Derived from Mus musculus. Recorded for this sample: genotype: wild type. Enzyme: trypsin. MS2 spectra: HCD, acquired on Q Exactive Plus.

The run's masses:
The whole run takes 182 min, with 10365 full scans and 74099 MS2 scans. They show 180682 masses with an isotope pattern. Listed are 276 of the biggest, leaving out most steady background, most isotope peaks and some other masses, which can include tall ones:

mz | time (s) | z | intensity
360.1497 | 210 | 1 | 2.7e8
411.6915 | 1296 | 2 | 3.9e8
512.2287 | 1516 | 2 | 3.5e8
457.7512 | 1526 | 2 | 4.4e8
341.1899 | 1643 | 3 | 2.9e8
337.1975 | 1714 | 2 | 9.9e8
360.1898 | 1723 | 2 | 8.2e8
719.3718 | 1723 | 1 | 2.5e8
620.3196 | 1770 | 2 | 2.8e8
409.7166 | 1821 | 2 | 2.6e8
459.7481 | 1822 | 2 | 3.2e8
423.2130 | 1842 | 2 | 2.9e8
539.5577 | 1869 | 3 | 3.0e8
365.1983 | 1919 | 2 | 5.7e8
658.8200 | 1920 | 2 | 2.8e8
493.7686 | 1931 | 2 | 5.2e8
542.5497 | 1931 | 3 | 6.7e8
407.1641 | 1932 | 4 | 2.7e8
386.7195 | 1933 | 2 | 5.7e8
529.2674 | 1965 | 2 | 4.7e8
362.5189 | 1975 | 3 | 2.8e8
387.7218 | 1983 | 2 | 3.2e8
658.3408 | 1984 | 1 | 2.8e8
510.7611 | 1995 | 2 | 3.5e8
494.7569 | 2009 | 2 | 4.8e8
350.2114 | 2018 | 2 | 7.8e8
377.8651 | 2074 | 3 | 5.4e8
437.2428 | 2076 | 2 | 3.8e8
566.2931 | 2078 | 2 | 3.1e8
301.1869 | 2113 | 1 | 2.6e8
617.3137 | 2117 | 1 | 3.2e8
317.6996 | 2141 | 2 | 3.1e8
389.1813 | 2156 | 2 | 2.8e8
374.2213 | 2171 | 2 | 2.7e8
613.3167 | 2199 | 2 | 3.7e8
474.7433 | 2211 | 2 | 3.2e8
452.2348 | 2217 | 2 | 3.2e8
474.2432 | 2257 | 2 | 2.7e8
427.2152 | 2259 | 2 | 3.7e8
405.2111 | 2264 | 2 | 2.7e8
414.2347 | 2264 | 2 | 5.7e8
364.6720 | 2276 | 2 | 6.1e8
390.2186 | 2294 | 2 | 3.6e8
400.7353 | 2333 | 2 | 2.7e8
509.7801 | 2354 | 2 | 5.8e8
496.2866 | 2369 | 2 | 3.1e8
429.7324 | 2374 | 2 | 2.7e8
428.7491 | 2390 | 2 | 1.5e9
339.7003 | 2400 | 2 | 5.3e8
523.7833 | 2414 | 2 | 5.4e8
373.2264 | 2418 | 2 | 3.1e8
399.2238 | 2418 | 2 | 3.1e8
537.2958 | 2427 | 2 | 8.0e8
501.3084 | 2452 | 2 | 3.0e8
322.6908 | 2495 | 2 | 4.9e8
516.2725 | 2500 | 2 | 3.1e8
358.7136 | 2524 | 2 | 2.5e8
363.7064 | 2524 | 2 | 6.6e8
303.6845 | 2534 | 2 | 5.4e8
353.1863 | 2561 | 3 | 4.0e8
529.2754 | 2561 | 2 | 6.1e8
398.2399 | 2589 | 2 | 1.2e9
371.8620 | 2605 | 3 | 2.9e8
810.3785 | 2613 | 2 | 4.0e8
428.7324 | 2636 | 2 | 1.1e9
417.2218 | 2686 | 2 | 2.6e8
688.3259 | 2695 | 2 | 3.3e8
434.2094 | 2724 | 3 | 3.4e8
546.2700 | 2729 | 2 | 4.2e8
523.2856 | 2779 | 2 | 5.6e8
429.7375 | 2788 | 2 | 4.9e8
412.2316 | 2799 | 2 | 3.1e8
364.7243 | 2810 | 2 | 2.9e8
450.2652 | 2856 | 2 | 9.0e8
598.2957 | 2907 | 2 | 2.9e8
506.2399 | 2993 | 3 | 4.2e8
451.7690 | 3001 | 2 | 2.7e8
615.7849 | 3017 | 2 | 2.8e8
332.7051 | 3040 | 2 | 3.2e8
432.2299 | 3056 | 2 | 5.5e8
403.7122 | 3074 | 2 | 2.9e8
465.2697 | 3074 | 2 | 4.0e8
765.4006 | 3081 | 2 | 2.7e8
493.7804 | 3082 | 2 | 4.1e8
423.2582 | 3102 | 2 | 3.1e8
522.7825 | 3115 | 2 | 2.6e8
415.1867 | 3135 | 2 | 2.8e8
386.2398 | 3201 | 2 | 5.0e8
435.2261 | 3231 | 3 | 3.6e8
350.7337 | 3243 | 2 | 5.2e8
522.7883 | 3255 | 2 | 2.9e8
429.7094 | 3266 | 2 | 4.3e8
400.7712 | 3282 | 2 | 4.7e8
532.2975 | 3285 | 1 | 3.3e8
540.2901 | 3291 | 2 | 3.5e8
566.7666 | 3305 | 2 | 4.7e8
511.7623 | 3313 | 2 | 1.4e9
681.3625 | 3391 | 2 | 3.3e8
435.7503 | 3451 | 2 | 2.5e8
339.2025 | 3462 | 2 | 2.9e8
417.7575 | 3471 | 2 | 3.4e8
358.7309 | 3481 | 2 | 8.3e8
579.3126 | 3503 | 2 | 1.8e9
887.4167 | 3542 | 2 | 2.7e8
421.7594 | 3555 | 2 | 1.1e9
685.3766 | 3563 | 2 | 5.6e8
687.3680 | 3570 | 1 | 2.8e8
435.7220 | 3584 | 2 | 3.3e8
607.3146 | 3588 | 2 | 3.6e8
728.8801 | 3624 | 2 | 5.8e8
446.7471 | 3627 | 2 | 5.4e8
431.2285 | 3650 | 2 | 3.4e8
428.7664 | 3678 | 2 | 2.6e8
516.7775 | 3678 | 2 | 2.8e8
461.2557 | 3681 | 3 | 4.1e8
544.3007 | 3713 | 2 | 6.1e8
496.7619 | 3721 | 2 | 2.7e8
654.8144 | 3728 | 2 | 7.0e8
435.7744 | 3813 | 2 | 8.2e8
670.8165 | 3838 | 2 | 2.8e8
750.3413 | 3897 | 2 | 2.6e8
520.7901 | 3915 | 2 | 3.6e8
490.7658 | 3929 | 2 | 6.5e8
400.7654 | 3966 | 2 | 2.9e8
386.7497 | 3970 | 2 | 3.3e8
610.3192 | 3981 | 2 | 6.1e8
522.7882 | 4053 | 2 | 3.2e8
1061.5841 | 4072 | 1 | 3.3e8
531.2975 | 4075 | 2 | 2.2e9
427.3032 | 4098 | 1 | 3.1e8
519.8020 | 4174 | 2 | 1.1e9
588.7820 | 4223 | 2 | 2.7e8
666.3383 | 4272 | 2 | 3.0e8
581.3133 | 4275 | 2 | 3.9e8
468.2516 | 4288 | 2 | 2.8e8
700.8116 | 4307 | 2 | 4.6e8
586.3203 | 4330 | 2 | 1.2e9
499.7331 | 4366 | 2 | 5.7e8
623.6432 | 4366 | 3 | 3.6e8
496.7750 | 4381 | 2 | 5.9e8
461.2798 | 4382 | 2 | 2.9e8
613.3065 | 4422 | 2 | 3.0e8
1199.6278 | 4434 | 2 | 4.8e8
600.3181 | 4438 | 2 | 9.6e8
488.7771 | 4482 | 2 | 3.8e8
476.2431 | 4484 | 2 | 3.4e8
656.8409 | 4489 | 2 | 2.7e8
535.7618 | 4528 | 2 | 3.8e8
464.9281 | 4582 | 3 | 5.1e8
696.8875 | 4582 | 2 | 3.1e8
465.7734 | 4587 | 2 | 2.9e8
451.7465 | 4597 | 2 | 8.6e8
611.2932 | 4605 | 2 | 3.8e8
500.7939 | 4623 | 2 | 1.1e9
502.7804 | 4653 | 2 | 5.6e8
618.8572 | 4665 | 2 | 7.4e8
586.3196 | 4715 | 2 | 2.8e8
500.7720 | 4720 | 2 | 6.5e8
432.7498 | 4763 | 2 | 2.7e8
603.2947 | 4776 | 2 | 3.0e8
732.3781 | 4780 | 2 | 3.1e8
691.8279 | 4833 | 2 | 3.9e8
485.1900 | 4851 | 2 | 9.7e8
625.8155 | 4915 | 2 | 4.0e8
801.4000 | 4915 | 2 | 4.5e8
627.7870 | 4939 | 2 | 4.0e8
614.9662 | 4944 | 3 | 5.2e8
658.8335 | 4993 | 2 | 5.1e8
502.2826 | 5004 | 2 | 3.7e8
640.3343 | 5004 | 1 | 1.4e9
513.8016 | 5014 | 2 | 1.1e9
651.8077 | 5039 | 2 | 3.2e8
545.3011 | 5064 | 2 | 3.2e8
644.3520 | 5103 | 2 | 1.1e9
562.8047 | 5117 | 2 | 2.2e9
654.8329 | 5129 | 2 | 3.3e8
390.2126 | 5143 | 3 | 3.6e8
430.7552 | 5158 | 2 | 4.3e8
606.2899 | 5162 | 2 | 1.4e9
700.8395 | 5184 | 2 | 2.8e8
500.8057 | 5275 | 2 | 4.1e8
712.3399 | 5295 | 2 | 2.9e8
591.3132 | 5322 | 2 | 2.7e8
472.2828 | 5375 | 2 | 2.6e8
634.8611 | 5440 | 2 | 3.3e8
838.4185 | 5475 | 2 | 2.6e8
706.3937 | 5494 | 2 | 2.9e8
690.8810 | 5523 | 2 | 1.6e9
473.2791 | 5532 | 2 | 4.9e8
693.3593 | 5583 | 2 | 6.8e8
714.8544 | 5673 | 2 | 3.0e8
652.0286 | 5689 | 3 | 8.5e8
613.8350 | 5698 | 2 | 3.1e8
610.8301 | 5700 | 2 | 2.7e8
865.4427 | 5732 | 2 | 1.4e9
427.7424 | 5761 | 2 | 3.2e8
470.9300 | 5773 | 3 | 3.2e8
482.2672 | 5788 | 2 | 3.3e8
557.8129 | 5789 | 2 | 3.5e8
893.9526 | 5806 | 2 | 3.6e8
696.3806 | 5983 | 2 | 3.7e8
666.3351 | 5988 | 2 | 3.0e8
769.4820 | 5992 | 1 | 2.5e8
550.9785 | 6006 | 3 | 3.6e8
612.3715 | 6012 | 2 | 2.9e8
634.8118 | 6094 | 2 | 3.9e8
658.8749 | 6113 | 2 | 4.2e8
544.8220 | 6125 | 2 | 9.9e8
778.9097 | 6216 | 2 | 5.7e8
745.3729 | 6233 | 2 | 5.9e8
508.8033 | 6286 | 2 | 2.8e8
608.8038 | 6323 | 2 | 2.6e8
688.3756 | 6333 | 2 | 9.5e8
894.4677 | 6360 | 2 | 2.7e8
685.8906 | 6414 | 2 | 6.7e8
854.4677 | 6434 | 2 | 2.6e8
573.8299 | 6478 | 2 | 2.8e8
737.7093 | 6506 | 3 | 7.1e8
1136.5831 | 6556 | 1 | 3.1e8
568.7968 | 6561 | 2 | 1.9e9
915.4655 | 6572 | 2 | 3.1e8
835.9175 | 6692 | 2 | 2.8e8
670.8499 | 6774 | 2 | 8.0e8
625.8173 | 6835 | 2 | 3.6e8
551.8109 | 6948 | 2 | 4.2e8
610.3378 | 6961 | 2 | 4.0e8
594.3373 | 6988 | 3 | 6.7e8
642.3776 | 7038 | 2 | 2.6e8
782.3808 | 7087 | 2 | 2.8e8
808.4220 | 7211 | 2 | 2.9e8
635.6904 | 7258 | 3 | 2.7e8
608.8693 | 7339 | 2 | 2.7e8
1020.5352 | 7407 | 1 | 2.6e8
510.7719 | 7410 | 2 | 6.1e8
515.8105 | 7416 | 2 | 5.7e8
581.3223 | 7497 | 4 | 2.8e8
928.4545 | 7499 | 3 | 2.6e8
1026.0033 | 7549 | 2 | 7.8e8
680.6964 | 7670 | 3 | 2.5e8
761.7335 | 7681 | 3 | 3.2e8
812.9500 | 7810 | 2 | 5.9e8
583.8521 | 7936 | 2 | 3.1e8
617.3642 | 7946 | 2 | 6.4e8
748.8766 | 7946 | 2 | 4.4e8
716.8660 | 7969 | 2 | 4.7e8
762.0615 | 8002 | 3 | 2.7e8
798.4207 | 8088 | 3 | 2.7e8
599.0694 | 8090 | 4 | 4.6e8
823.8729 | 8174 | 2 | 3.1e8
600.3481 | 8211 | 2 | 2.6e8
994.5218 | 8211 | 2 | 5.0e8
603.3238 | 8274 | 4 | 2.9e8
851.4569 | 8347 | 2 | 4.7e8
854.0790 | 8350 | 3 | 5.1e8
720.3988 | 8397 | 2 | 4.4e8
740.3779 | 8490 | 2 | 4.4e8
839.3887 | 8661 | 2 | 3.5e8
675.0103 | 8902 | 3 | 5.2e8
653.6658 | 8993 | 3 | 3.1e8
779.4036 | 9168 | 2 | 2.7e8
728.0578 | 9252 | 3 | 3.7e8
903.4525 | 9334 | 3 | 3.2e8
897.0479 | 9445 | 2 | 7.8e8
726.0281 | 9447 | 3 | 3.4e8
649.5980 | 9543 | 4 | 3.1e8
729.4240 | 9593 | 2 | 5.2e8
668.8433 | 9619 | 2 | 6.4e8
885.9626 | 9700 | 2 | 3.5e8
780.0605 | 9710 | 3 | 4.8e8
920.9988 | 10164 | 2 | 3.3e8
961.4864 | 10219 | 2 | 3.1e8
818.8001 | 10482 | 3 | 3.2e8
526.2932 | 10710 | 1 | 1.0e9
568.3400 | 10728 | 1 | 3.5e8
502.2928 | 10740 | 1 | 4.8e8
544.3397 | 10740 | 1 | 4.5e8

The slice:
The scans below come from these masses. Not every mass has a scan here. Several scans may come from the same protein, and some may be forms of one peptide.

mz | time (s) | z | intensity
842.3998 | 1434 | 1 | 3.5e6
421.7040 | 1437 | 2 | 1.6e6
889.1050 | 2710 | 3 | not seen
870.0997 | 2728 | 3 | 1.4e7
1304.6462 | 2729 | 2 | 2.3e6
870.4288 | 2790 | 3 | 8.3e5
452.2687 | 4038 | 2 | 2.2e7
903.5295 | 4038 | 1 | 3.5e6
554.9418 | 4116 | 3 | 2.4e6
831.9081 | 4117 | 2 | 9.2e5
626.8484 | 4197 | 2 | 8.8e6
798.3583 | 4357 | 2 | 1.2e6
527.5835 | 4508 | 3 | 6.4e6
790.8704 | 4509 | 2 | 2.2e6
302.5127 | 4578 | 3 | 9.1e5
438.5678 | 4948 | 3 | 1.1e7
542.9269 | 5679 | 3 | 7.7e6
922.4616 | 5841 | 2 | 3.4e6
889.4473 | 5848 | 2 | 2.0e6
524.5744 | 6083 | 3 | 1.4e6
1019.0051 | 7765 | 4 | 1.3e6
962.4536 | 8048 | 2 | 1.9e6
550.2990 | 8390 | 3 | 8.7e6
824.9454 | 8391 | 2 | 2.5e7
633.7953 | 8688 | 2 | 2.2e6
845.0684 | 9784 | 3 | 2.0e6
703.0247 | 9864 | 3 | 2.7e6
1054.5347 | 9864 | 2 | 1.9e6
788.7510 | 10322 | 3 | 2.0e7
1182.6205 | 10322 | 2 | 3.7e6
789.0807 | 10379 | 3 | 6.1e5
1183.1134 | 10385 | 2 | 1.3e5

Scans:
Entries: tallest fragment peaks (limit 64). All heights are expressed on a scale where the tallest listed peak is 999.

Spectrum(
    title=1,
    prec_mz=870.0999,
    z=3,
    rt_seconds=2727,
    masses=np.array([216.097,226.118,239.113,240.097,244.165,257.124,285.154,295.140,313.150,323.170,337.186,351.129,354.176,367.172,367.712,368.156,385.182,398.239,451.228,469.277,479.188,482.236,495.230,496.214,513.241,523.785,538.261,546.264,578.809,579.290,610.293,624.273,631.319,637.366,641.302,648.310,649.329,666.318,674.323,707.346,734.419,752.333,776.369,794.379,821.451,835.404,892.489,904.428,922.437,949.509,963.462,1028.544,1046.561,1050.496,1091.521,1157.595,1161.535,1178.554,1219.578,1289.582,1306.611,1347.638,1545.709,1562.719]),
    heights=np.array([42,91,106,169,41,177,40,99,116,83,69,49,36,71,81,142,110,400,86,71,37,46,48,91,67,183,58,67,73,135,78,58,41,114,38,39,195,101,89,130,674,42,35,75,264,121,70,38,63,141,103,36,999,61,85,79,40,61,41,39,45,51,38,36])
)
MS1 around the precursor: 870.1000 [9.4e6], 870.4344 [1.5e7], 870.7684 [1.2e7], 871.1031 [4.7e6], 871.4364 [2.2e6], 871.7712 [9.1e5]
Match: GGTPPQQQQQQQQQPGASPPAAPGPK
Certainty: confident, 99%
From: Glutaminase kidney isoform, mitochondrial (Gls, D3Z7P3)
Fragment annotation:
216.097,b3+
226.118,int PQ
244.165,y2+
257.124,int QQ
285.154,a4+
295.140,b4-H2O+
313.150,b4+
323.170,int PPQ
337.186,int PPAA
354.176,int PQQ
367.712,y8++
385.182,int QQQ
398.239,y4+
451.228,int PPQQ
469.277,y5+
482.236,int PQQQ
513.241,int QQQQ
523.785,y12++
538.261,b6+
578.809,y13-H2O++
579.290,int PPQQQ
610.293,int PQQQQ
637.366,y7+
648.310,b7-H2O+
666.318,b7+
707.346,int PPQQQQ
734.419,y8+
776.369,b8-H2O+
794.379,b8+
821.451,y9+
892.489,y10+
904.428,b9-H2O+
922.437,b9+
949.509,y11+
1028.544,y12-H2O+
1046.561,y12+
1050.496,b10+
1157.595,y13-NH3+
1161.535,b11-NH3+
1178.554,b11+
1289.582,b12-NH3+
1306.611,b12+
1545.709,b14-NH3+
1562.719,b14+

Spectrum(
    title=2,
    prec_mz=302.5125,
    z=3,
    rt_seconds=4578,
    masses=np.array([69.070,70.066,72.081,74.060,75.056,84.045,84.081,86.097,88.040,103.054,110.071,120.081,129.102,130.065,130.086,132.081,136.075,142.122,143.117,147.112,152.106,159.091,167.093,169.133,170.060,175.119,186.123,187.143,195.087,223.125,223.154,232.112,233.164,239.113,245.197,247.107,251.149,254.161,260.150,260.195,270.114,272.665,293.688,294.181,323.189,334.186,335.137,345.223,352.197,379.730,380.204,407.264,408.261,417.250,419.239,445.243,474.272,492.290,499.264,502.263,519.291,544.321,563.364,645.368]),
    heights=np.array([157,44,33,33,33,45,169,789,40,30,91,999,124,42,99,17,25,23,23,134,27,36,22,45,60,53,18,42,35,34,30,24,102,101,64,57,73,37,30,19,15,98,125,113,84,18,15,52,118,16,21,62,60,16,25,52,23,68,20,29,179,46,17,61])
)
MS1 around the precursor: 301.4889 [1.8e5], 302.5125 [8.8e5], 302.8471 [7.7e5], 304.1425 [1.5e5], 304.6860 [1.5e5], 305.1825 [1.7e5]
Match: FITHLFK
Certainty: confident, 99%
From: Vacuolar protein sorting-associated protein 53 homolog (Vps53, Q8CCB4)
Fragment annotation:
74.060,y1++
84.081,imm(K-NH3)
86.097,imm(L/I)
110.071,imm(H)
120.081,imm(F)
129.102,y1-H2O+
130.086,y1-NH3+
147.112,y1+
223.154,int HL-CO
233.164,a2+
239.113,int TH
251.149,int HL
272.665,y4++
294.181,y2+
323.189,y5++
334.186,int ITH-H2O
352.197,int ITH
379.730,y6++
407.264,y3+
499.264,b4+
544.321,y4+
645.368,y5+

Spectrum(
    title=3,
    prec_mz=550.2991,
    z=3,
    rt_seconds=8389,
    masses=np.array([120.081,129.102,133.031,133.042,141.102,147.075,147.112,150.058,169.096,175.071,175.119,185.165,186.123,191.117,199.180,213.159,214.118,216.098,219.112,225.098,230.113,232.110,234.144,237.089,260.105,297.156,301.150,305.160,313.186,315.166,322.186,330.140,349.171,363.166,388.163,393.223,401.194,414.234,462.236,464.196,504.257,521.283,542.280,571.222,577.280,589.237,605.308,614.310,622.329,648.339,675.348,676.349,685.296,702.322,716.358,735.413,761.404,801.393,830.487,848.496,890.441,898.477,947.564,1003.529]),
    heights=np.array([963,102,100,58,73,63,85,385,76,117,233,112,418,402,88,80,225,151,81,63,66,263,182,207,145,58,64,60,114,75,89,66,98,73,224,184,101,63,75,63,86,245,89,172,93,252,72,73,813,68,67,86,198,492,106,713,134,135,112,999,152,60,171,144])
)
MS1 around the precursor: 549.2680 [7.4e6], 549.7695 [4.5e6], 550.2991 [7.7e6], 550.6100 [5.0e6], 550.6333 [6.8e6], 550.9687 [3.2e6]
Match: C[Carbamidomethyl]VQSNIVLLTQAFR
Certainty: confident, 99%
From: Glutaminase kidney isoform, mitochondrial (Gls, D3Z7P3)
Fragment annotation:
120.081,imm(F)
133.042,a1+
175.119,y1+
185.165,int IV-CO
191.117,int AF-CO
213.159,int IV
216.098,int QS
219.112,int AF
230.113,int TQ
232.110,a2+
260.105,b2+
297.156,int VQS-H2O
301.150,int TQA
305.160,y2-NH3+
315.166,int VQS
322.186,y2+
330.140,int QSN
388.163,b3+
393.223,y3+
414.234,int SNIV
504.257,y4-NH3+
521.283,y4+
571.222,b5-H2O+
589.237,b5+
605.308,y5-NH3+
622.329,y5+
685.296,b6-NH3+
702.322,b6+
735.413,y6+
801.393,b7+
830.487,y7-H2O+
848.496,y7+
947.564,y8+

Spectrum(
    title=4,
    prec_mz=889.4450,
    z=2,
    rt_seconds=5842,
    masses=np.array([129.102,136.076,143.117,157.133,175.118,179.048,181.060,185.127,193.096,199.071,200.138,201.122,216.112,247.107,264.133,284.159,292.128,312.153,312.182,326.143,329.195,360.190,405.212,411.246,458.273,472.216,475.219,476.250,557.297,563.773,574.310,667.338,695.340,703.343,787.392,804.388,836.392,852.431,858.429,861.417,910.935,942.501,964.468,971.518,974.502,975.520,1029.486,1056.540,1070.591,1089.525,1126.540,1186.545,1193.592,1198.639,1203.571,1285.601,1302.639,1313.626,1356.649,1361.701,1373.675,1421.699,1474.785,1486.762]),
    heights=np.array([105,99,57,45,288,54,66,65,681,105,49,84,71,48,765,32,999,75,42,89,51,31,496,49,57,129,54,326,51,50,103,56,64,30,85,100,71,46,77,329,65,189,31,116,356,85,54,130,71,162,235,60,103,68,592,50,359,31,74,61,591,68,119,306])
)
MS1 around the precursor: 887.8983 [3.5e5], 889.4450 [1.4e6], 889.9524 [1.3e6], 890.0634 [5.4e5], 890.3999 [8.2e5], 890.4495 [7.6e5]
Match: [Carbamidomethyl]-YAIAVNDLGTEYVHR
Certainty: leaning, 70%
From: Glutaminase kidney isoform, mitochondrial (Gls, D3Z7P3), if the peptide is right
Fragment annotation:
136.076,imm(Y)
157.133,int AI-CO
175.118,y1+
185.127,int AI
193.096,a1+
264.133,a2+
292.128,b2+
405.212,b3+
411.246,y3+
476.250,b4+
574.310,y4+
804.388,b7+
861.417,y7+
1089.525,y9+
1186.545,y10-NH3+
1203.571,y10+
1302.639,y11+
1356.649,y12-NH3+
1373.675,y12+
1486.762,y13+

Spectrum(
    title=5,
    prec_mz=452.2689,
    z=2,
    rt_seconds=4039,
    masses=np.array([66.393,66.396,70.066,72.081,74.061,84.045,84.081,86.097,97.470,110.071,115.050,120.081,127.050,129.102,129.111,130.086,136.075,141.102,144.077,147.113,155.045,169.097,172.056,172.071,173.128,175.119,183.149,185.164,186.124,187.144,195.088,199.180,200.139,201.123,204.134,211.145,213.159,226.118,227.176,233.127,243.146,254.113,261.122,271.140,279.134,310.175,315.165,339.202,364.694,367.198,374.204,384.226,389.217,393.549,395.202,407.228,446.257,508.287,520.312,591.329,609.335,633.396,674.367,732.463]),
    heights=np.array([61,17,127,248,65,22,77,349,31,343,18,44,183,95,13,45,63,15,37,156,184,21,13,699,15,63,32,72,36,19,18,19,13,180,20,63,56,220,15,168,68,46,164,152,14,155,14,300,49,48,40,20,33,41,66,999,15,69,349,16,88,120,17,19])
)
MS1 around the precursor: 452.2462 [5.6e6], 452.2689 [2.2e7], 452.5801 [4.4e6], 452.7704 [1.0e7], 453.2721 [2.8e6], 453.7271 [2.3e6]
Match: GNVIIPYK
Certainty: confident, 99%
From: Sodium/calcium exchanger 1 (Slc8a1, P70414)
Fragment annotation:
70.066,imm(P)
72.081,imm(V)
84.081,imm(K-NH3)
86.097,imm(L/I)
129.102,y1-H2O+
130.086,y1-NH3+
136.075,imm(Y)
144.077,a2+
147.113,y1+
155.045,b2-NH3+
172.071,b2+
183.149,int IP-CO
185.164,int VI-CO
199.180,int II-CO
211.145,int IP
213.159,int VI
227.176,int II
233.127,int PY-CO
243.146,a3+
254.113,b3-NH3+
261.122,int PY
271.140,b3+
310.175,y2+
367.198,b4-NH3+
374.204,int IPY
384.226,b4+
389.217,y3-H2O+
407.228,y3+
520.312,y4+
633.396,y5+
732.463,y6+

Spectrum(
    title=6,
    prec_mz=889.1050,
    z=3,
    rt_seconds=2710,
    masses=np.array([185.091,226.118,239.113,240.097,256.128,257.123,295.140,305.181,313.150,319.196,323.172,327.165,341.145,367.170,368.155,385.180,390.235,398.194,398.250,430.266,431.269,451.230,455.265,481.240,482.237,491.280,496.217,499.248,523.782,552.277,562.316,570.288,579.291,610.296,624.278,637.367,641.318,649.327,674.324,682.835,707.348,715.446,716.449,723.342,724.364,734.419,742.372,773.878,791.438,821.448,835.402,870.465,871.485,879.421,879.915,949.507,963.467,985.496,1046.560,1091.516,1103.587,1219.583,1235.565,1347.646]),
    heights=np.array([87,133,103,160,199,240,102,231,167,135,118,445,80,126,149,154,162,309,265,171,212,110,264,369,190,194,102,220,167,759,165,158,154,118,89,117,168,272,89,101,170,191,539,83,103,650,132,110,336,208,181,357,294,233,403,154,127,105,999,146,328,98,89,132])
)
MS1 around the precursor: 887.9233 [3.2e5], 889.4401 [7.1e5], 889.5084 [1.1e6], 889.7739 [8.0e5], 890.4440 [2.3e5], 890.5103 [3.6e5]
Match: unidentified

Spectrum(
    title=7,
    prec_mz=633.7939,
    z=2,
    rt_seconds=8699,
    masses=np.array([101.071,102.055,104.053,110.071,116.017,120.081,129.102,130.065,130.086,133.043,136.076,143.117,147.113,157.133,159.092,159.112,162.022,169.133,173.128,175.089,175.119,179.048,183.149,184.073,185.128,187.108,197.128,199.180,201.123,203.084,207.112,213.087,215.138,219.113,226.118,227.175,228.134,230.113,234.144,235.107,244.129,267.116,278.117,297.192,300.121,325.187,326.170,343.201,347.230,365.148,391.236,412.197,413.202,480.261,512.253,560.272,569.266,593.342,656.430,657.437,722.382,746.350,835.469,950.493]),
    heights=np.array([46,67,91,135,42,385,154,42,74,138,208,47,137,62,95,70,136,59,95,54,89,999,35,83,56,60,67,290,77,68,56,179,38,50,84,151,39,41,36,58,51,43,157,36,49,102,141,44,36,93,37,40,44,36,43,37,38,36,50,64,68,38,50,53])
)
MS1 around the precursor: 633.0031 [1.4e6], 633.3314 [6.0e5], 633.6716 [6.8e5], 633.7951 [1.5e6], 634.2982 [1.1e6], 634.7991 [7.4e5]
Match: FSPDLWGVSVC[Carbamidomethyl]
Certainty: confident, 99%
From: Glutaminase kidney isoform, mitochondrial (Gls, D3Z7P3)
Fragment annotation:
120.081,imm(F)
133.043,imm(C(cam))
159.092,imm(W)
179.048,y1+
207.112,a2+
226.118,int GVS-H2O
235.107,b2+
244.129,int GVS
278.117,y2+
300.121,int SPD
326.170,int PDL
365.148,y3+
413.202,int SPDL
512.253,int PDLW
560.272,b5+
746.350,b6+

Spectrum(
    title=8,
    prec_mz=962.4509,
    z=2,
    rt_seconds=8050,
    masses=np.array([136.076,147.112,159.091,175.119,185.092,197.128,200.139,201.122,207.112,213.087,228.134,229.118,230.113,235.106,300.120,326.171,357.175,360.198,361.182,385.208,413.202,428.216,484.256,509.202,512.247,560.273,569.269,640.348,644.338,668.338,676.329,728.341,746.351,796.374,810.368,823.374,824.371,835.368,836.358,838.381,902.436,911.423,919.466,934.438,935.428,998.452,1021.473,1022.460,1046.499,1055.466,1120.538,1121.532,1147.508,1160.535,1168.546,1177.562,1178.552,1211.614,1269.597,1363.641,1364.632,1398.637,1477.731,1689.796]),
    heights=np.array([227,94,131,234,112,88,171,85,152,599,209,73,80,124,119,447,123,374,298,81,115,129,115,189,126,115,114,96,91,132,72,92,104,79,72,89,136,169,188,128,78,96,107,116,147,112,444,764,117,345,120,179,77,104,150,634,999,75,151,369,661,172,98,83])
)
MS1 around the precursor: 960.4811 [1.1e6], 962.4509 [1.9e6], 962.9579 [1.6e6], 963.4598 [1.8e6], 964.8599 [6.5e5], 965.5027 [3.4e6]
Relative to scan 7, the neutral mass is about 657.31 Da heavier. The peaks in common include that scan's b2+, b5+ and b6+. Shifted by that mass: scan 7's y1+ to 836.358 (y7+ here), y2+ to 935.428 (y8+ here), y3+ to 1022.460 (y9+ here).
Match: FSPDLWGVSVC[Carbamidomethyl]TVDGQ[Deamidated]R
Certainty: fairly confident, 85%
From: Glutaminase kidney isoform, mitochondrial (Gls, D3Z7P3)
Fragment annotation:
159.091,imm(W)
175.119,y1+
207.112,a2+
235.106,b2+
300.120,int SPD
326.171,int PDL
361.182,y3+
413.202,int SPDL
560.273,b5+
668.338,int PDLWGV
676.329,y6+
728.341,b6-H2O+
746.351,b6+
836.358,y7+
902.436,b8+
935.428,y8+
1022.460,y9+
1121.532,y10+
1160.535,y11-H2O+
1178.552,y11+
1364.632,y12+
1477.731,y13+
1689.796,y15+

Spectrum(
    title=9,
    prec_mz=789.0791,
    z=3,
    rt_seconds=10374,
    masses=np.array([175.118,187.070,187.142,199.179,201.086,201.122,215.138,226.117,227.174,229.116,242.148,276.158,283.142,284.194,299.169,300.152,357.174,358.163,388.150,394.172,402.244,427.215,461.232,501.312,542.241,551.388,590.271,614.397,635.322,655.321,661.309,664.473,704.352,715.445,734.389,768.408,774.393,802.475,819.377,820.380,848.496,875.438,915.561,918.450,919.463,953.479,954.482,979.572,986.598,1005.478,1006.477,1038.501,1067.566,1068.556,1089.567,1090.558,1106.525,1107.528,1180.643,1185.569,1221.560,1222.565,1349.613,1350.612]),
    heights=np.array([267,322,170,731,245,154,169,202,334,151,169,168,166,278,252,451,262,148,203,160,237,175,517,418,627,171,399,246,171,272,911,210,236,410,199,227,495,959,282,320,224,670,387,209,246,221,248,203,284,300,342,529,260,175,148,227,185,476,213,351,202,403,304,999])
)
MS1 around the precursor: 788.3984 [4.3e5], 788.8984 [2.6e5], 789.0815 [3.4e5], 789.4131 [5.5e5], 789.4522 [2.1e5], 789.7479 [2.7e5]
Match: Q[Deamidated]GLLPSLEDLLFYTIAEGQEK
Certainty: confident, 98%
From: Glutaminase kidney isoform, mitochondrial (Gls, D3Z7P3)
Fragment annotation:
187.070,b2+
276.158,y2+
284.194,int GLL
300.152,b3+
427.215,int PSLE
461.232,y4+
542.241,int PSLED
590.271,y5+
655.321,int PSLEDL
661.309,y6+
774.393,y7+
875.438,y8+
919.463,y16-H2O++
954.482,b9+
1038.501,y9+
1067.566,b10+
1180.643,b11+
1185.569,y10+

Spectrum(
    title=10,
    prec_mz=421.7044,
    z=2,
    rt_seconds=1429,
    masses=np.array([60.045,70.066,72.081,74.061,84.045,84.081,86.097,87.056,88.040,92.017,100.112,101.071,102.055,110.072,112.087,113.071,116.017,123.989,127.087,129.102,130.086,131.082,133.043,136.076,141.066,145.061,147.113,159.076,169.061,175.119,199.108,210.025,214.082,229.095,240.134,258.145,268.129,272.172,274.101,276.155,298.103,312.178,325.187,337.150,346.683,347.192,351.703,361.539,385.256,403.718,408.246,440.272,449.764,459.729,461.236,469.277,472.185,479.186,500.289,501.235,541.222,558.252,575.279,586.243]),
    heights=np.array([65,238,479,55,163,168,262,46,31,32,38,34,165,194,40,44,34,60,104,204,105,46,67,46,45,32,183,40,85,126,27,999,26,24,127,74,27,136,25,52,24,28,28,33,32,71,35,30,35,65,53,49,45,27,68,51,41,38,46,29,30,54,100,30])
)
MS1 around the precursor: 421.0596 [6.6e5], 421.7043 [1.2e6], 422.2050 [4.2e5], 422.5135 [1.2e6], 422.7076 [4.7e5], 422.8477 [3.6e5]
Match: [Gln->pyro-Glu]-QGVNNAEK
Certainty: confident, 99%
From: Glutaminase kidney isoform, mitochondrial (Gls, D3Z7P3)
Fragment annotation:
72.081,imm(V)
84.045,a1+
84.081,imm(K-NH3)
87.056,imm(N)
101.071,imm(Q)
102.055,imm(E)
129.102,y1-H2O+
130.086,y1-NH3+
141.066,a2+
147.113,y1+
169.061,b2+
240.134,a3+
258.145,y2-H2O+
268.129,b3+
276.155,y2+
347.192,y3+
461.236,y4+
479.186,b5-NH3+
558.252,y5-NH3+
575.279,y5+

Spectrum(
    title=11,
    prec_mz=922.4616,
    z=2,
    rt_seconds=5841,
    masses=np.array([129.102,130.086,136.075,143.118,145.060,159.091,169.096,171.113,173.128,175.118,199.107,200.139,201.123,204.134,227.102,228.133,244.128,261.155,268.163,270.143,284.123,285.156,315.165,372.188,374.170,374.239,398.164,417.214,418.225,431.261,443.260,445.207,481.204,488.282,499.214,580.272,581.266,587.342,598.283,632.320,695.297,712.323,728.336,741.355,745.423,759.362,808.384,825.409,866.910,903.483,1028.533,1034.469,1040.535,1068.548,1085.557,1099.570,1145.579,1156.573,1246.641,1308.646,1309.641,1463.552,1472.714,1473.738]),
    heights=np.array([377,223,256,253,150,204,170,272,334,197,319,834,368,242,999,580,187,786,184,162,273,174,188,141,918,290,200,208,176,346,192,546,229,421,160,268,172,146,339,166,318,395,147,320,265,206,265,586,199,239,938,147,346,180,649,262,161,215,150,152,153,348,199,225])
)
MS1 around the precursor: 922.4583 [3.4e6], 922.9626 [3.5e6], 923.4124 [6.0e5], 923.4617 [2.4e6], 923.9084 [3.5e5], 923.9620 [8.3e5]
Match: TVTSFYNQSAIDVAAEK
Certainty: leaning, 80%
From: Branched-chain alpha-ketoacid dehydrogenase kinase (Bckdk, O55028), if the peptide is right
Fragment annotation:
129.102,y1-H2O+
130.086,y1-NH3+
136.075,imm(Y)
173.128,a2+
201.123,b2+
418.225,y4+
632.320,y6+
745.423,y7+
903.483,y9+
1145.579,y11+
1308.646,y12+
1309.641,y12+ isotope

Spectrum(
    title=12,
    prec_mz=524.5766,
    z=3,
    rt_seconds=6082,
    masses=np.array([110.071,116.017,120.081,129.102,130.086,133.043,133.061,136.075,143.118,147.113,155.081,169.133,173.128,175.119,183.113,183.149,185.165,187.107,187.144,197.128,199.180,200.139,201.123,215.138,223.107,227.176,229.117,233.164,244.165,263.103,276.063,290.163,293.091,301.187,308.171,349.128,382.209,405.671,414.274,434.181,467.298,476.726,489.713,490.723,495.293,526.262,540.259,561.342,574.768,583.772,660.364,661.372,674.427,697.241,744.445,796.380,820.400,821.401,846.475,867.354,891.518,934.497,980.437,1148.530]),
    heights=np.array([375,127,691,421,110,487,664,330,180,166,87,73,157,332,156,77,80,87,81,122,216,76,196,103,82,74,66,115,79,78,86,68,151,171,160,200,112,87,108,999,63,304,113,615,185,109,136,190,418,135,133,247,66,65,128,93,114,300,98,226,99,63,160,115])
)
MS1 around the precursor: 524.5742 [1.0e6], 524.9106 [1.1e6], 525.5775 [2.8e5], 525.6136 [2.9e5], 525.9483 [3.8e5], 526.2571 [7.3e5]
Match: GIHFC[Carbamidomethyl]HDLVSLC[Carbamidomethyl]N
Certainty: confident, 99%
From: Glutaminase kidney isoform, mitochondrial (Gls, D3Z7P3)
Fragment annotation:
110.071,imm(H)
120.081,imm(F)
133.043,imm(C(cam))
133.061,y1+
143.118,a2+
173.128,int SL-CO
183.113,int SL-H2O
187.107,int VS
201.123,int SL
229.117,int DL
276.063,y2-NH3+
290.163,b3-H2O+
293.091,y2+
308.171,b3+
434.181,b7++
490.723,b8++
540.259,b9++
574.768,b10-H2O++
583.772,b10++
867.354,b7+
980.437,b8+
1148.530,b10-H2O+

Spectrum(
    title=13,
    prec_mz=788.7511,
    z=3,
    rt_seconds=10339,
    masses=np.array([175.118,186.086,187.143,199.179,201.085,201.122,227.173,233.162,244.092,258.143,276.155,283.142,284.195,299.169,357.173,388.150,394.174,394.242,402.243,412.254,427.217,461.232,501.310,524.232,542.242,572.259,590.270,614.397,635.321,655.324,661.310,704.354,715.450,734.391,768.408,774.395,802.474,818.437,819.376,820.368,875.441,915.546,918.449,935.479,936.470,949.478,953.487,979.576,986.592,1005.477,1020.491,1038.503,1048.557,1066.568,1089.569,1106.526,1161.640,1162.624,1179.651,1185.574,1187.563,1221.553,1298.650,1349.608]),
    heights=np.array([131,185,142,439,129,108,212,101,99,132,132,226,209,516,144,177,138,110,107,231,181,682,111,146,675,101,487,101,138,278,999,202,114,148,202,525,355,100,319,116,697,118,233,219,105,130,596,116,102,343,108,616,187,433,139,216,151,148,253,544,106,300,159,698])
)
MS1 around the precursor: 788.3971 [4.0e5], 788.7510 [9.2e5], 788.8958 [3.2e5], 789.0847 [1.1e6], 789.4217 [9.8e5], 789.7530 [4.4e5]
Compared with scan 9, this peptide measures about 0.98 Da lighter. Recurring here: that scan's y2+, y4+, y5+, y6+, y7+, y8+, y9+ and y10+. Moved by the same mass: scan 9's b2+ to 186.086, b3+ to 299.169, b9+ to 953.487, b10+ to 1066.568, b11+ to 1179.651.
Match: QGLLPSLEDLLFYTIAEGQEK
Certainty: confident, 99%
From: Glutaminase kidney isoform, mitochondrial (Gls, D3Z7P3)
Fragment annotation:
186.086,b2+
199.179,int LL-CO
201.085,int AE
201.122,int SL
227.173,int LL
258.143,y2-H2O+
276.155,y2+
284.195,int GLL
299.169,b3+
394.242,b4-H2O+
412.254,b4+
427.217,int PSLE
461.232,y4+
542.242,int PSLED
572.259,y5-H2O+
590.270,y5+
655.324,int PSLEDL
661.310,y6+
774.395,y7+
875.441,y8+
935.479,b9-H2O+
953.487,b9+
1020.491,y9-H2O+
1038.503,y9+
1048.557,b10-H2O+
1066.568,b10+
1161.640,b11-H2O+
1162.624,b11-NH3+
1179.651,b11+
1185.574,y10+
1298.650,y11+

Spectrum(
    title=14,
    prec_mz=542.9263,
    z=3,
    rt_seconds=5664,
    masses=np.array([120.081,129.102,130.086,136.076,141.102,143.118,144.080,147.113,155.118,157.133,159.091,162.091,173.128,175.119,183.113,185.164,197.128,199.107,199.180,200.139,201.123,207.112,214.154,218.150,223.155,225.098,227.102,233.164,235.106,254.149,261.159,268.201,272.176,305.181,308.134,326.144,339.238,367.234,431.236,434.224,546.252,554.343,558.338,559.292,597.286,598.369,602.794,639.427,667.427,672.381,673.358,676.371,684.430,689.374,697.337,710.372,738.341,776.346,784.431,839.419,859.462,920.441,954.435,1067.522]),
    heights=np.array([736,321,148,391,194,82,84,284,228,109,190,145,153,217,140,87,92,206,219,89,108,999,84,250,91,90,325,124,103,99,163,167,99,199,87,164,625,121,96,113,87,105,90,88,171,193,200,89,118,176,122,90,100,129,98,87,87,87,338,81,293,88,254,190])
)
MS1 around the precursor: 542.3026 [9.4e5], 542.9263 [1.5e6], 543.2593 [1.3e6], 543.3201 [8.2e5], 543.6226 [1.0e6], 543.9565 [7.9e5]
Match: SFTSHIDELYESAK
Certainty: confident, 99%
From: Glutaminase kidney isoform, mitochondrial (Gls, D3Z7P3)
Fragment annotation:
120.081,imm(F)
129.102,y1-H2O+
130.086,y1-NH3+
136.076,imm(Y)
147.113,y1+
200.139,y2-H2O+
201.123,y2-NH3+
207.112,a2+
218.150,y2+
235.106,b2+
305.181,y3+
308.134,int TSH-H2O
326.144,int TSH
434.224,y4+
597.286,y5+
602.794,y10++
710.372,y6+
839.419,y7+
954.435,y8+
1067.522,y9+

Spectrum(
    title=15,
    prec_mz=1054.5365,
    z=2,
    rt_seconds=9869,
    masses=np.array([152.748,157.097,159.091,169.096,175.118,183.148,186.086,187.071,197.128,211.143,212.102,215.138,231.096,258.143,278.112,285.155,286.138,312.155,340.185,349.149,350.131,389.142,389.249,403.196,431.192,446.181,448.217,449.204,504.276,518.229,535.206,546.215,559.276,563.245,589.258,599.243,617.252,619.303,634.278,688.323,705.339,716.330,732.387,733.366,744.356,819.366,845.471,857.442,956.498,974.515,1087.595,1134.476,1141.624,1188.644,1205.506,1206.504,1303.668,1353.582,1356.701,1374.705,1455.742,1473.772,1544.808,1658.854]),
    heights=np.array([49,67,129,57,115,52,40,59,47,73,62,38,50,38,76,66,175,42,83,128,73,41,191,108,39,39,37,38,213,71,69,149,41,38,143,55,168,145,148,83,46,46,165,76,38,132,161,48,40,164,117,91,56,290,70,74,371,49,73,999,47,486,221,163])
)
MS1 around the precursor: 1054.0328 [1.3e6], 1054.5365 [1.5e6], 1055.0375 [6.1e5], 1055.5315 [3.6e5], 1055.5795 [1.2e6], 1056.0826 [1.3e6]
Match: VGEYNAVADTLEIIN[Deamidated]DTIR as its M+1 isotope
Certainty: fairly confident, 90%
From: Gamma-aminobutyric acid type B receptor subunit 2 (Gabbr2, Q80T41)
Fragment annotation:
157.097,b2+
175.118,y1+
186.086,int NA
187.071,int GE
197.128,int TL-H2O
215.138,int TL
258.143,a3+
278.112,int YN
285.155,int NAV
286.138,b3+
349.149,int YNA
350.131,int GEY
389.249,y3+
431.192,b4-H2O+
448.217,int YNAV
449.204,b4+
504.276,y4+
546.215,b5-NH3+
563.245,b5+
617.252,b6-NH3+
619.303,y5+
634.278,b6+
732.387,y6+
845.471,y7+
956.498,y8-H2O+
974.515,y8+
1087.595,y9+
1188.644,y10+
1303.668,y11+
1356.701,y12-H2O+
1374.705,y12+
1473.772,y13+
1544.808,y14+
1658.854,y15+

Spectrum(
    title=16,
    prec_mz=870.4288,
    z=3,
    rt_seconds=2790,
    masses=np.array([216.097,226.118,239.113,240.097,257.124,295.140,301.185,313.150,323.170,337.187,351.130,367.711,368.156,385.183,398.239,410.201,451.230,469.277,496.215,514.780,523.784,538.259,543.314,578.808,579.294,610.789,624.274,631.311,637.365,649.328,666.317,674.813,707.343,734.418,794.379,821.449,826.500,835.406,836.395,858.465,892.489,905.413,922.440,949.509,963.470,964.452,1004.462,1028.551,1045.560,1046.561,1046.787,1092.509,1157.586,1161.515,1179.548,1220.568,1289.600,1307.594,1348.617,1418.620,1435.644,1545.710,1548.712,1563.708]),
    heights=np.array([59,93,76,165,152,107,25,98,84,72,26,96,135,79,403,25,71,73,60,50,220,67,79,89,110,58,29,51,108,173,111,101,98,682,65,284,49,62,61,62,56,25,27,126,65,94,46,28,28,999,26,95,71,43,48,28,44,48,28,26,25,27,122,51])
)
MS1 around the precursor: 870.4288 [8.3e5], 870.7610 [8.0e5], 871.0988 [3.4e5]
Match: GGTPPQQQQQQ[Deamidated]QQQPGASPPAAPGPK
Certainty: tentative, 50%
Runners-up: GGTPPQQQQQ[Deamidated]QQQQPGASPPAAPGPK - doubtful, 35%; GGTPPQQQQQQQ[Deamidated]QQPGASPPAAPGPK - doubtful, 10%; GGTPPQQQQ[Deamidated]QQQQQPGASPPAAPGPK - doubtful, 5%
Too few site-determining ions to place the modification firmly.
From: Glutaminase kidney isoform, mitochondrial (Gls, D3Z7P3)
Fragment annotation, assuming the first:
216.097,b3+
226.118,int PQ
257.124,int QQ
295.140,b4-H2O+
301.185,y3+
313.150,b4+
323.170,int PPQ
337.187,int PPAA
367.711,y8++
385.183,int QQQ
398.239,y4+
410.201,b5+
451.230,int PPQQ
469.277,y5+
514.780,y12-H2O++
523.784,y12++
538.259,b6+
578.808,y13-H2O++
579.294,y13-NH3++
637.365,y7+
666.317,b7+
707.343,int PPQQQQ
734.418,y8+
794.379,b8+
821.449,y9+
835.406,y17-H2O++
892.489,y10+
905.413,b9-NH3+
922.440,b9+
949.509,y11+
963.470,y19-H2O++
1028.551,y12-H2O+
1046.561,y12+
1157.586,y13-NH3+
1161.515,b11-H2O+
1179.548,b11+
1289.600,b12-H2O+
1307.594,b12+
1418.620,b13-NH3+
1435.644,b13+
1545.710,b14-H2O+
1563.708,b14+

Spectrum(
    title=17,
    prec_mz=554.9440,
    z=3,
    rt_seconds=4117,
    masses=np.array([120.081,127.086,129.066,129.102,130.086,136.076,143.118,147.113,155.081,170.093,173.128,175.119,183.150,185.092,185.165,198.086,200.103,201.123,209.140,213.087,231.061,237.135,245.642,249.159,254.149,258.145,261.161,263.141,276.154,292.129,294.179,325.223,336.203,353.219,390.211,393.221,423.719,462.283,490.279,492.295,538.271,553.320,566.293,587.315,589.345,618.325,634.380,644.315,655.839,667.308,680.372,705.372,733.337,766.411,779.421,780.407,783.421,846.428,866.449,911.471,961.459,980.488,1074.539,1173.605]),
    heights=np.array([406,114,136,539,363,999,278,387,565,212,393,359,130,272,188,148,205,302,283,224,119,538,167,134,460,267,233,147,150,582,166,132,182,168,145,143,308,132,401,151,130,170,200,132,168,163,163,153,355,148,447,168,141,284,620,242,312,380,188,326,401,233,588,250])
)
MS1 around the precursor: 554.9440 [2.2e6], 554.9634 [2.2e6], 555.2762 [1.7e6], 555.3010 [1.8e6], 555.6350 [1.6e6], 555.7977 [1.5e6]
Match: DPIEDINSPEHIQR
Certainty: fairly confident, 90%
From: Gamma-aminobutyric acid type B receptor subunit 2 (Gabbr2, Q80T41)
Fragment annotation:
175.119,y1+
185.092,a2+
213.087,b2+
390.211,y6++
553.320,y4+
779.421,y6+
866.449,y7+
980.488,y8+

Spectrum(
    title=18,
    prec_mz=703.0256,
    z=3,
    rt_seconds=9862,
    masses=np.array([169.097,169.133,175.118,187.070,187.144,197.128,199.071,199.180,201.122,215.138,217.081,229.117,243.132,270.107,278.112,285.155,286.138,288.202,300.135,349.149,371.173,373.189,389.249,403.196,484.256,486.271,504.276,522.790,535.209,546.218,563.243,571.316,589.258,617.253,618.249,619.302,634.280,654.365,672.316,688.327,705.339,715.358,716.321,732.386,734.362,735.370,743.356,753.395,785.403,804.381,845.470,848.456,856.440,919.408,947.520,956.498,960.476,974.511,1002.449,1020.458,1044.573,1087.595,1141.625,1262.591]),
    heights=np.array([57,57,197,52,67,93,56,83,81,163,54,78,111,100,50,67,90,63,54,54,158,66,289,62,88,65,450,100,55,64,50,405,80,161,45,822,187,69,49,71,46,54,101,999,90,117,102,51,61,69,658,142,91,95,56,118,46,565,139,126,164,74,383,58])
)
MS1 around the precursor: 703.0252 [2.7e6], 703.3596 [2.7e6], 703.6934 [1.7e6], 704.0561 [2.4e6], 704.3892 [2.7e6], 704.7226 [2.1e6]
Match: VGEYNAVADTLEIIN[Deamidated]DTIR
Certainty: confident, 99%
From: Gamma-aminobutyric acid type B receptor subunit 2 (Gabbr2, Q80T41)
Fragment annotation:
175.118,y1+
187.070,int GE
187.144,int TL-CO
197.128,int TL-H2O
199.071,int DT-H2O
201.122,int IN[Deamidated]-CO
215.138,int TL
217.081,int DT
229.117,int IN[Deamidated]
243.132,int LE
278.112,int YN
285.155,int NAV
286.138,b3+
288.202,y2+
349.149,int YNA
389.249,y3+
504.276,y4+
546.218,b5-NH3+
563.243,b5+
617.253,b6-NH3+
619.302,y5+
634.280,b6+
715.358,y6-NH3+
716.321,b7-NH3+
732.386,y6+
804.381,b8+
845.470,y7+
919.408,b9+
956.498,y8-H2O+
974.511,y8+
1002.449,b10-H2O+
1020.458,b10+
1087.595,y9+
1262.591,b12+

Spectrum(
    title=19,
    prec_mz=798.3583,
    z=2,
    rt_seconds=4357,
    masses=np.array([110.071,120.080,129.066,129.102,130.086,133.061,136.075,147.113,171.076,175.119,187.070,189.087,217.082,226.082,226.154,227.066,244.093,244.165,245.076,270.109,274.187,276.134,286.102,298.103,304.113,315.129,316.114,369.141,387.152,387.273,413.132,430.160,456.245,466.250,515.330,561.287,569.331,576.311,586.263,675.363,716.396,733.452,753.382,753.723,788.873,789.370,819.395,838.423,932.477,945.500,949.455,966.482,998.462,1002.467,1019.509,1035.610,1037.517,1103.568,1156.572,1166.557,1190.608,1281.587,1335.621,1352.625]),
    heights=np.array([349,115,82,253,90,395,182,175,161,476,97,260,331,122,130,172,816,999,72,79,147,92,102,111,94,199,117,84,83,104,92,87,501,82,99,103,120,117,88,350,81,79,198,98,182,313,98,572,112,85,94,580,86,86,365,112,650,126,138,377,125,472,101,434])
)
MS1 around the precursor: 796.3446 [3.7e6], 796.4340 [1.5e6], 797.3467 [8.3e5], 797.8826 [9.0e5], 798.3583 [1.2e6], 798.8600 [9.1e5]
Match: DQADEAQYC[Carbamidomethyl]QLVR
Certainty: confident, 99%
From: Branched-chain alpha-ketoacid dehydrogenase kinase (Bckdk, O55028)
Fragment annotation:
136.075,imm(Y)
175.119,y1+
187.070,int AD
226.082,b2-H2O+
227.066,b2-NH3+
244.093,b2+
245.076,int DE
274.187,y2+
298.103,b3-NH3+
315.129,b3+
316.114,int ADE
387.152,int ADEA
387.273,y3+
413.132,b4-NH3+
430.160,b4+
515.330,y4+
675.363,y5+
838.423,y6+
949.455,y7-NH3+
966.482,y7+
1037.517,y8+
1166.557,y9+
1281.587,y10+
1352.625,y11+
Probably mixed in: SESTSGTTQFIPDPK (2+, m/z 797.88): y1+ 147.113, b2+ 217.082, y2+ 244.165, b3+ 304.113, y4+ 456.245, y5+ 569.331, y6+ 716.396, y8+ 945.500, y10+ 1103.568, y11+ 1190.608

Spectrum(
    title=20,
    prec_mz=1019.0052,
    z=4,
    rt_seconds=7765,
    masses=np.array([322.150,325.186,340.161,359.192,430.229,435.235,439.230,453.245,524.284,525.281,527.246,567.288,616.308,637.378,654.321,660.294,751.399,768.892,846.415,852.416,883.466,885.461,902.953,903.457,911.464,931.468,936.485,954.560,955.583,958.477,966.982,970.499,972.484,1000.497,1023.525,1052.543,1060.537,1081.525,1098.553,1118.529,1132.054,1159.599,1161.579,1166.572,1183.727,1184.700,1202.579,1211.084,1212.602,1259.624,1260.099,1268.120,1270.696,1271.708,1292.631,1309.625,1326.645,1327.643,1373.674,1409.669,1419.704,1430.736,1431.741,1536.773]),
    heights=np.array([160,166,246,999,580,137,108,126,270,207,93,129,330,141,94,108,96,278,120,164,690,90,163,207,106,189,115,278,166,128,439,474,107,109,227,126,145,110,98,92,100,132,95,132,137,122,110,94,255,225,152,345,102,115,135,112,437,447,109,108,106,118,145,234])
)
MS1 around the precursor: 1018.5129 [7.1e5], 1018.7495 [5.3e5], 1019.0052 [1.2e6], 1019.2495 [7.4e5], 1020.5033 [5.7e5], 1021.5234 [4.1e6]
Match: LASGGDPTYAFNIRFTGEEVHGTSGSFRHFLWQVC[Carbamidomethyl]K as its M+1 isotope
Certainty: tentative, 50%
From: HECT domain E3 ubiquitin protein ligase 4 (Hectd4, E9Q2E4), if the peptide is right
Fragment annotation:
1023.525,y17++
1132.054,b21++
1202.579,b23-NH3++
1211.084,b23++
1326.645,b26++
1430.736,y24-H2O++

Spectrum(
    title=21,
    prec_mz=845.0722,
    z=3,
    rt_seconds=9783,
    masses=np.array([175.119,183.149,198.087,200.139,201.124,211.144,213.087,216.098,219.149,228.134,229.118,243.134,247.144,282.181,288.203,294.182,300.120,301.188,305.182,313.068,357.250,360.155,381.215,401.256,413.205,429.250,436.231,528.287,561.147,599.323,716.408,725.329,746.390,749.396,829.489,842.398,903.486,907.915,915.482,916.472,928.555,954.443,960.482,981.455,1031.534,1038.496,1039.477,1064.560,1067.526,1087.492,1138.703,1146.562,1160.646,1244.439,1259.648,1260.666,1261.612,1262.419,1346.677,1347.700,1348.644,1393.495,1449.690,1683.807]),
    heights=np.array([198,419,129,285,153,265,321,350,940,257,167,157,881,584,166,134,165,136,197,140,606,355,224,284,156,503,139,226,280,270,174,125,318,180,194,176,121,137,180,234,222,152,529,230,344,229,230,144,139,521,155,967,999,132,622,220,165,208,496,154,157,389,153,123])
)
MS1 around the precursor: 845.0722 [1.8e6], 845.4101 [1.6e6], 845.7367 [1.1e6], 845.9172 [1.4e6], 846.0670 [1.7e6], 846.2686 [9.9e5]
Relative to scan 14, the neutral mass is about 906.44 Da heavier. The peaks in common include that scan's y3+, y8+ and y9+.
Match: FVIPDFMSFTSH[Carbamidomethyl]IDELYESAK
Certainty: fairly confident, 90%
From: Glutaminase kidney isoform, mitochondrial (Gls, D3Z7P3)
Fragment annotation:
200.139,y2-H2O+
201.124,y2-NH3+
219.149,a2+
247.144,b2+
305.182,y3+
360.155,int PDF
725.329,y18+++
842.398,y14++
907.915,y15++
954.443,y8+
981.455,y16++
1067.526,y9+
1087.492,y18++
1261.612,y10+
1348.644,y11+
1449.690,y12+

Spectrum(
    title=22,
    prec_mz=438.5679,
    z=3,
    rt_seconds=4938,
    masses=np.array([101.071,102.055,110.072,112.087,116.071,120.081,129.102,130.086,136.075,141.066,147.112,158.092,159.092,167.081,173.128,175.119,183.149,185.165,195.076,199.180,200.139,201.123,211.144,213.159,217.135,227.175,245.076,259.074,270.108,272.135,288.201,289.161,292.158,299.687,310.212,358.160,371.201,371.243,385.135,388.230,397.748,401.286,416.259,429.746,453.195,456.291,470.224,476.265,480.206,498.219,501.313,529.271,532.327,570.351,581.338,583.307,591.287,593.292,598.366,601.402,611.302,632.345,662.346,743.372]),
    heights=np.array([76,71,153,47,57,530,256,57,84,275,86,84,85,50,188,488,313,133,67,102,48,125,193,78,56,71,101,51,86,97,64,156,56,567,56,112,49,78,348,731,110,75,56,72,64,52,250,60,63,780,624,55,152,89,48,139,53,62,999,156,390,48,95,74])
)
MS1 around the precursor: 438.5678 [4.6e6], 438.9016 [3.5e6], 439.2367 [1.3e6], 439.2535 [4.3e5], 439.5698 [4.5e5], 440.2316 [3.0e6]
Match: SPSPTLGESLAPR as its M+2 isotope
Certainty: doubtful, 30%
From: Pleckstrin homology-like domain family B member 1 (Phldb1, Q6PDH0), if the peptide is right
Fragment annotation:
102.055,imm(E)
112.087,imm(R-NH3)
158.092,y1-NH3+
167.081,b2-H2O+
175.119,y1+
456.291,y4+
470.224,b5+
583.307,b6+

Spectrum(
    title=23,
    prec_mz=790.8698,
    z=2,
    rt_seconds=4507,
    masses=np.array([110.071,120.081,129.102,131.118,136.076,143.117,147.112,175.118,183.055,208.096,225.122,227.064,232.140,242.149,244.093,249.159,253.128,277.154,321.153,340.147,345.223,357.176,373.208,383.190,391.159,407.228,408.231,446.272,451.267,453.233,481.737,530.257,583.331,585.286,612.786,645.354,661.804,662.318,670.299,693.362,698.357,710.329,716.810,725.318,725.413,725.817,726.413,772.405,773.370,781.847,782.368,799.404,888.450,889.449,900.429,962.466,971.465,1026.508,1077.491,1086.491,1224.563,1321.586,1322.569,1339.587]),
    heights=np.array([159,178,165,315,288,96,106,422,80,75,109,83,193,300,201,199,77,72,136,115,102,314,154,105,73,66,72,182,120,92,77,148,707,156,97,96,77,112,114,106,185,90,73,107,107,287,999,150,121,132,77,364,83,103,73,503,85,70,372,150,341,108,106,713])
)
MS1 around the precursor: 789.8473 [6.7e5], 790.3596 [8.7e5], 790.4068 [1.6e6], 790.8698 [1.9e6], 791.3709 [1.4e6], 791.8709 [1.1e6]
Match: IQDFN[Deamidated]YTDHTLGR
Certainty: confident, 99%
From: Gamma-aminobutyric acid type B receptor subunit 2 (Gabbr2, Q80T41)
Fragment annotation:
110.071,imm(H)
120.081,imm(F)
136.076,imm(Y)
175.118,y1+
225.122,b2-NH3+
232.140,y2+
242.149,b2+
244.093,int QD
340.147,b3-NH3+
345.223,y3+
357.176,b3+
391.159,int QDF
446.272,y4+
481.737,y8++
583.331,y5+
612.786,y10++
670.299,y11++
698.357,y6+
725.318,y12-H2O++
725.817,y12-NH3++
799.404,y7+
962.466,y8+
1077.491,y9+
1224.563,y10+
1321.586,y11-H2O+
1322.569,y11-NH3+
1339.587,y11+

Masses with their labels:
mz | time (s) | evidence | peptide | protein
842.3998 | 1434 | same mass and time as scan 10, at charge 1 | [Gln->pyro-Glu]-QGVNNAEK | Gls
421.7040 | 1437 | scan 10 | [Gln->pyro-Glu]-QGVNNAEK | Gls
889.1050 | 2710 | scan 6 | not assigned | -
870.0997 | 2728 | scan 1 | GGTPPQQQQQQQQQPGASPPAAPGPK | Gls
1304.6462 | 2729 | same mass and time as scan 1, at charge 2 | GGTPPQQQQQQQQQPGASPPAAPGPK | Gls
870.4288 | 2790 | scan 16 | GGTPPQQQQQQ[Deamidated]QQQPGASPPAAPGPK (site uncertain) | Gls
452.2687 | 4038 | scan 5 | GNVIIPYK | Slc8a1
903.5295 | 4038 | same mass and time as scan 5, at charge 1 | GNVIIPYK | Slc8a1
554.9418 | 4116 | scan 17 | DPIEDINSPEHIQR | Gabbr2
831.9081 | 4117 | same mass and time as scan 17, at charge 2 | DPIEDINSPEHIQR | Gabbr2
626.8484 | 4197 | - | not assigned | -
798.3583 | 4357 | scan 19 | DQADEAQYC[Carbamidomethyl]QLVR | Bckdk
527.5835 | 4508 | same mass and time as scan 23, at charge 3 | IQDFN[Deamidated]YTDHTLGR | Gabbr2
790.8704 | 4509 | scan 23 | IQDFN[Deamidated]YTDHTLGR | Gabbr2
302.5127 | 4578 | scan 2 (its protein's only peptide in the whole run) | FITHLFK | Vps53 (rests on one peptide)
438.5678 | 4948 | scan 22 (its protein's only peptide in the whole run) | SPSPTLGESLAPR as its M+2 isotope (only a guess) | Phldb1, if the peptide is right (rests on one peptide)
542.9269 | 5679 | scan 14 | SFTSHIDELYESAK | Gls
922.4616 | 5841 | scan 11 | TVTSFYNQSAIDVAAEK (uncertain) | Bckdk, if the peptide is right
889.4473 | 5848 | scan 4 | [Carbamidomethyl]-YAIAVNDLGTEYVHR (uncertain) | Gls, if the peptide is right
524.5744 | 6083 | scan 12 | GIHFC[Carbamidomethyl]HDLVSLC[Carbamidomethyl]N | Gls
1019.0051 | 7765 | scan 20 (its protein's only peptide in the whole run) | LASGGDPTYAFNIRFTGEEVHGTSGSFRHFLWQVC[Carbamidomethyl]K as its M+1 isotope (uncertain) | Hectd4, if the peptide is right (rests on one peptide)
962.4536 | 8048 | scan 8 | FSPDLWGVSVC[Carbamidomethyl]TVDGQ[Deamidated]R | Gls
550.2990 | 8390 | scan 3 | C[Carbamidomethyl]VQSNIVLLTQAFR | Gls
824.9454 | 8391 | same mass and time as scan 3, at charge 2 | C[Carbamidomethyl]VQSNIVLLTQAFR | Gls
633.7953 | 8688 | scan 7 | FSPDLWGVSVC[Carbamidomethyl] | Gls
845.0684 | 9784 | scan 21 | FVIPDFMSFTSH[Carbamidomethyl]IDELYESAK | Gls
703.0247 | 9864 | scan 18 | VGEYNAVADTLEIIN[Deamidated]DTIR | Gabbr2
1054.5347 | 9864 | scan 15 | VGEYNAVADTLEIIN[Deamidated]DTIR as its M+1 isotope | Gabbr2
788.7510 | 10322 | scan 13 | QGLLPSLEDLLFYTIAEGQEK | Gls
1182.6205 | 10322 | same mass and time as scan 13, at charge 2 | QGLLPSLEDLLFYTIAEGQEK | Gls
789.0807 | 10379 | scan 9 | Q[Deamidated]GLLPSLEDLLFYTIAEGQEK | Gls
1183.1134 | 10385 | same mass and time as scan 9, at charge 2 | Q[Deamidated]GLLPSLEDLLFYTIAEGQEK | Gls

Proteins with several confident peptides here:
- Scans 1, 3, 7, 8, 9, 10, 12, 13, 14, 16 and 21: 9 peptides of Glutaminase kidney isoform, mitochondrial (Gls, D3Z7P3). These scans cover residues 86-111, 138-158, 208-221, 224-244, 261-277, 352-359 and 519-531 of its 674 residues. Scan 4 may belong here too.
- Scans 15, 17, 18 and 23: 3 peptides of Gamma-aminobutyric acid type B receptor subunit 2 (Gabbr2, Q80T41). These scans cover residues 384-396, 438-456 and 876-889 of its 940 residues.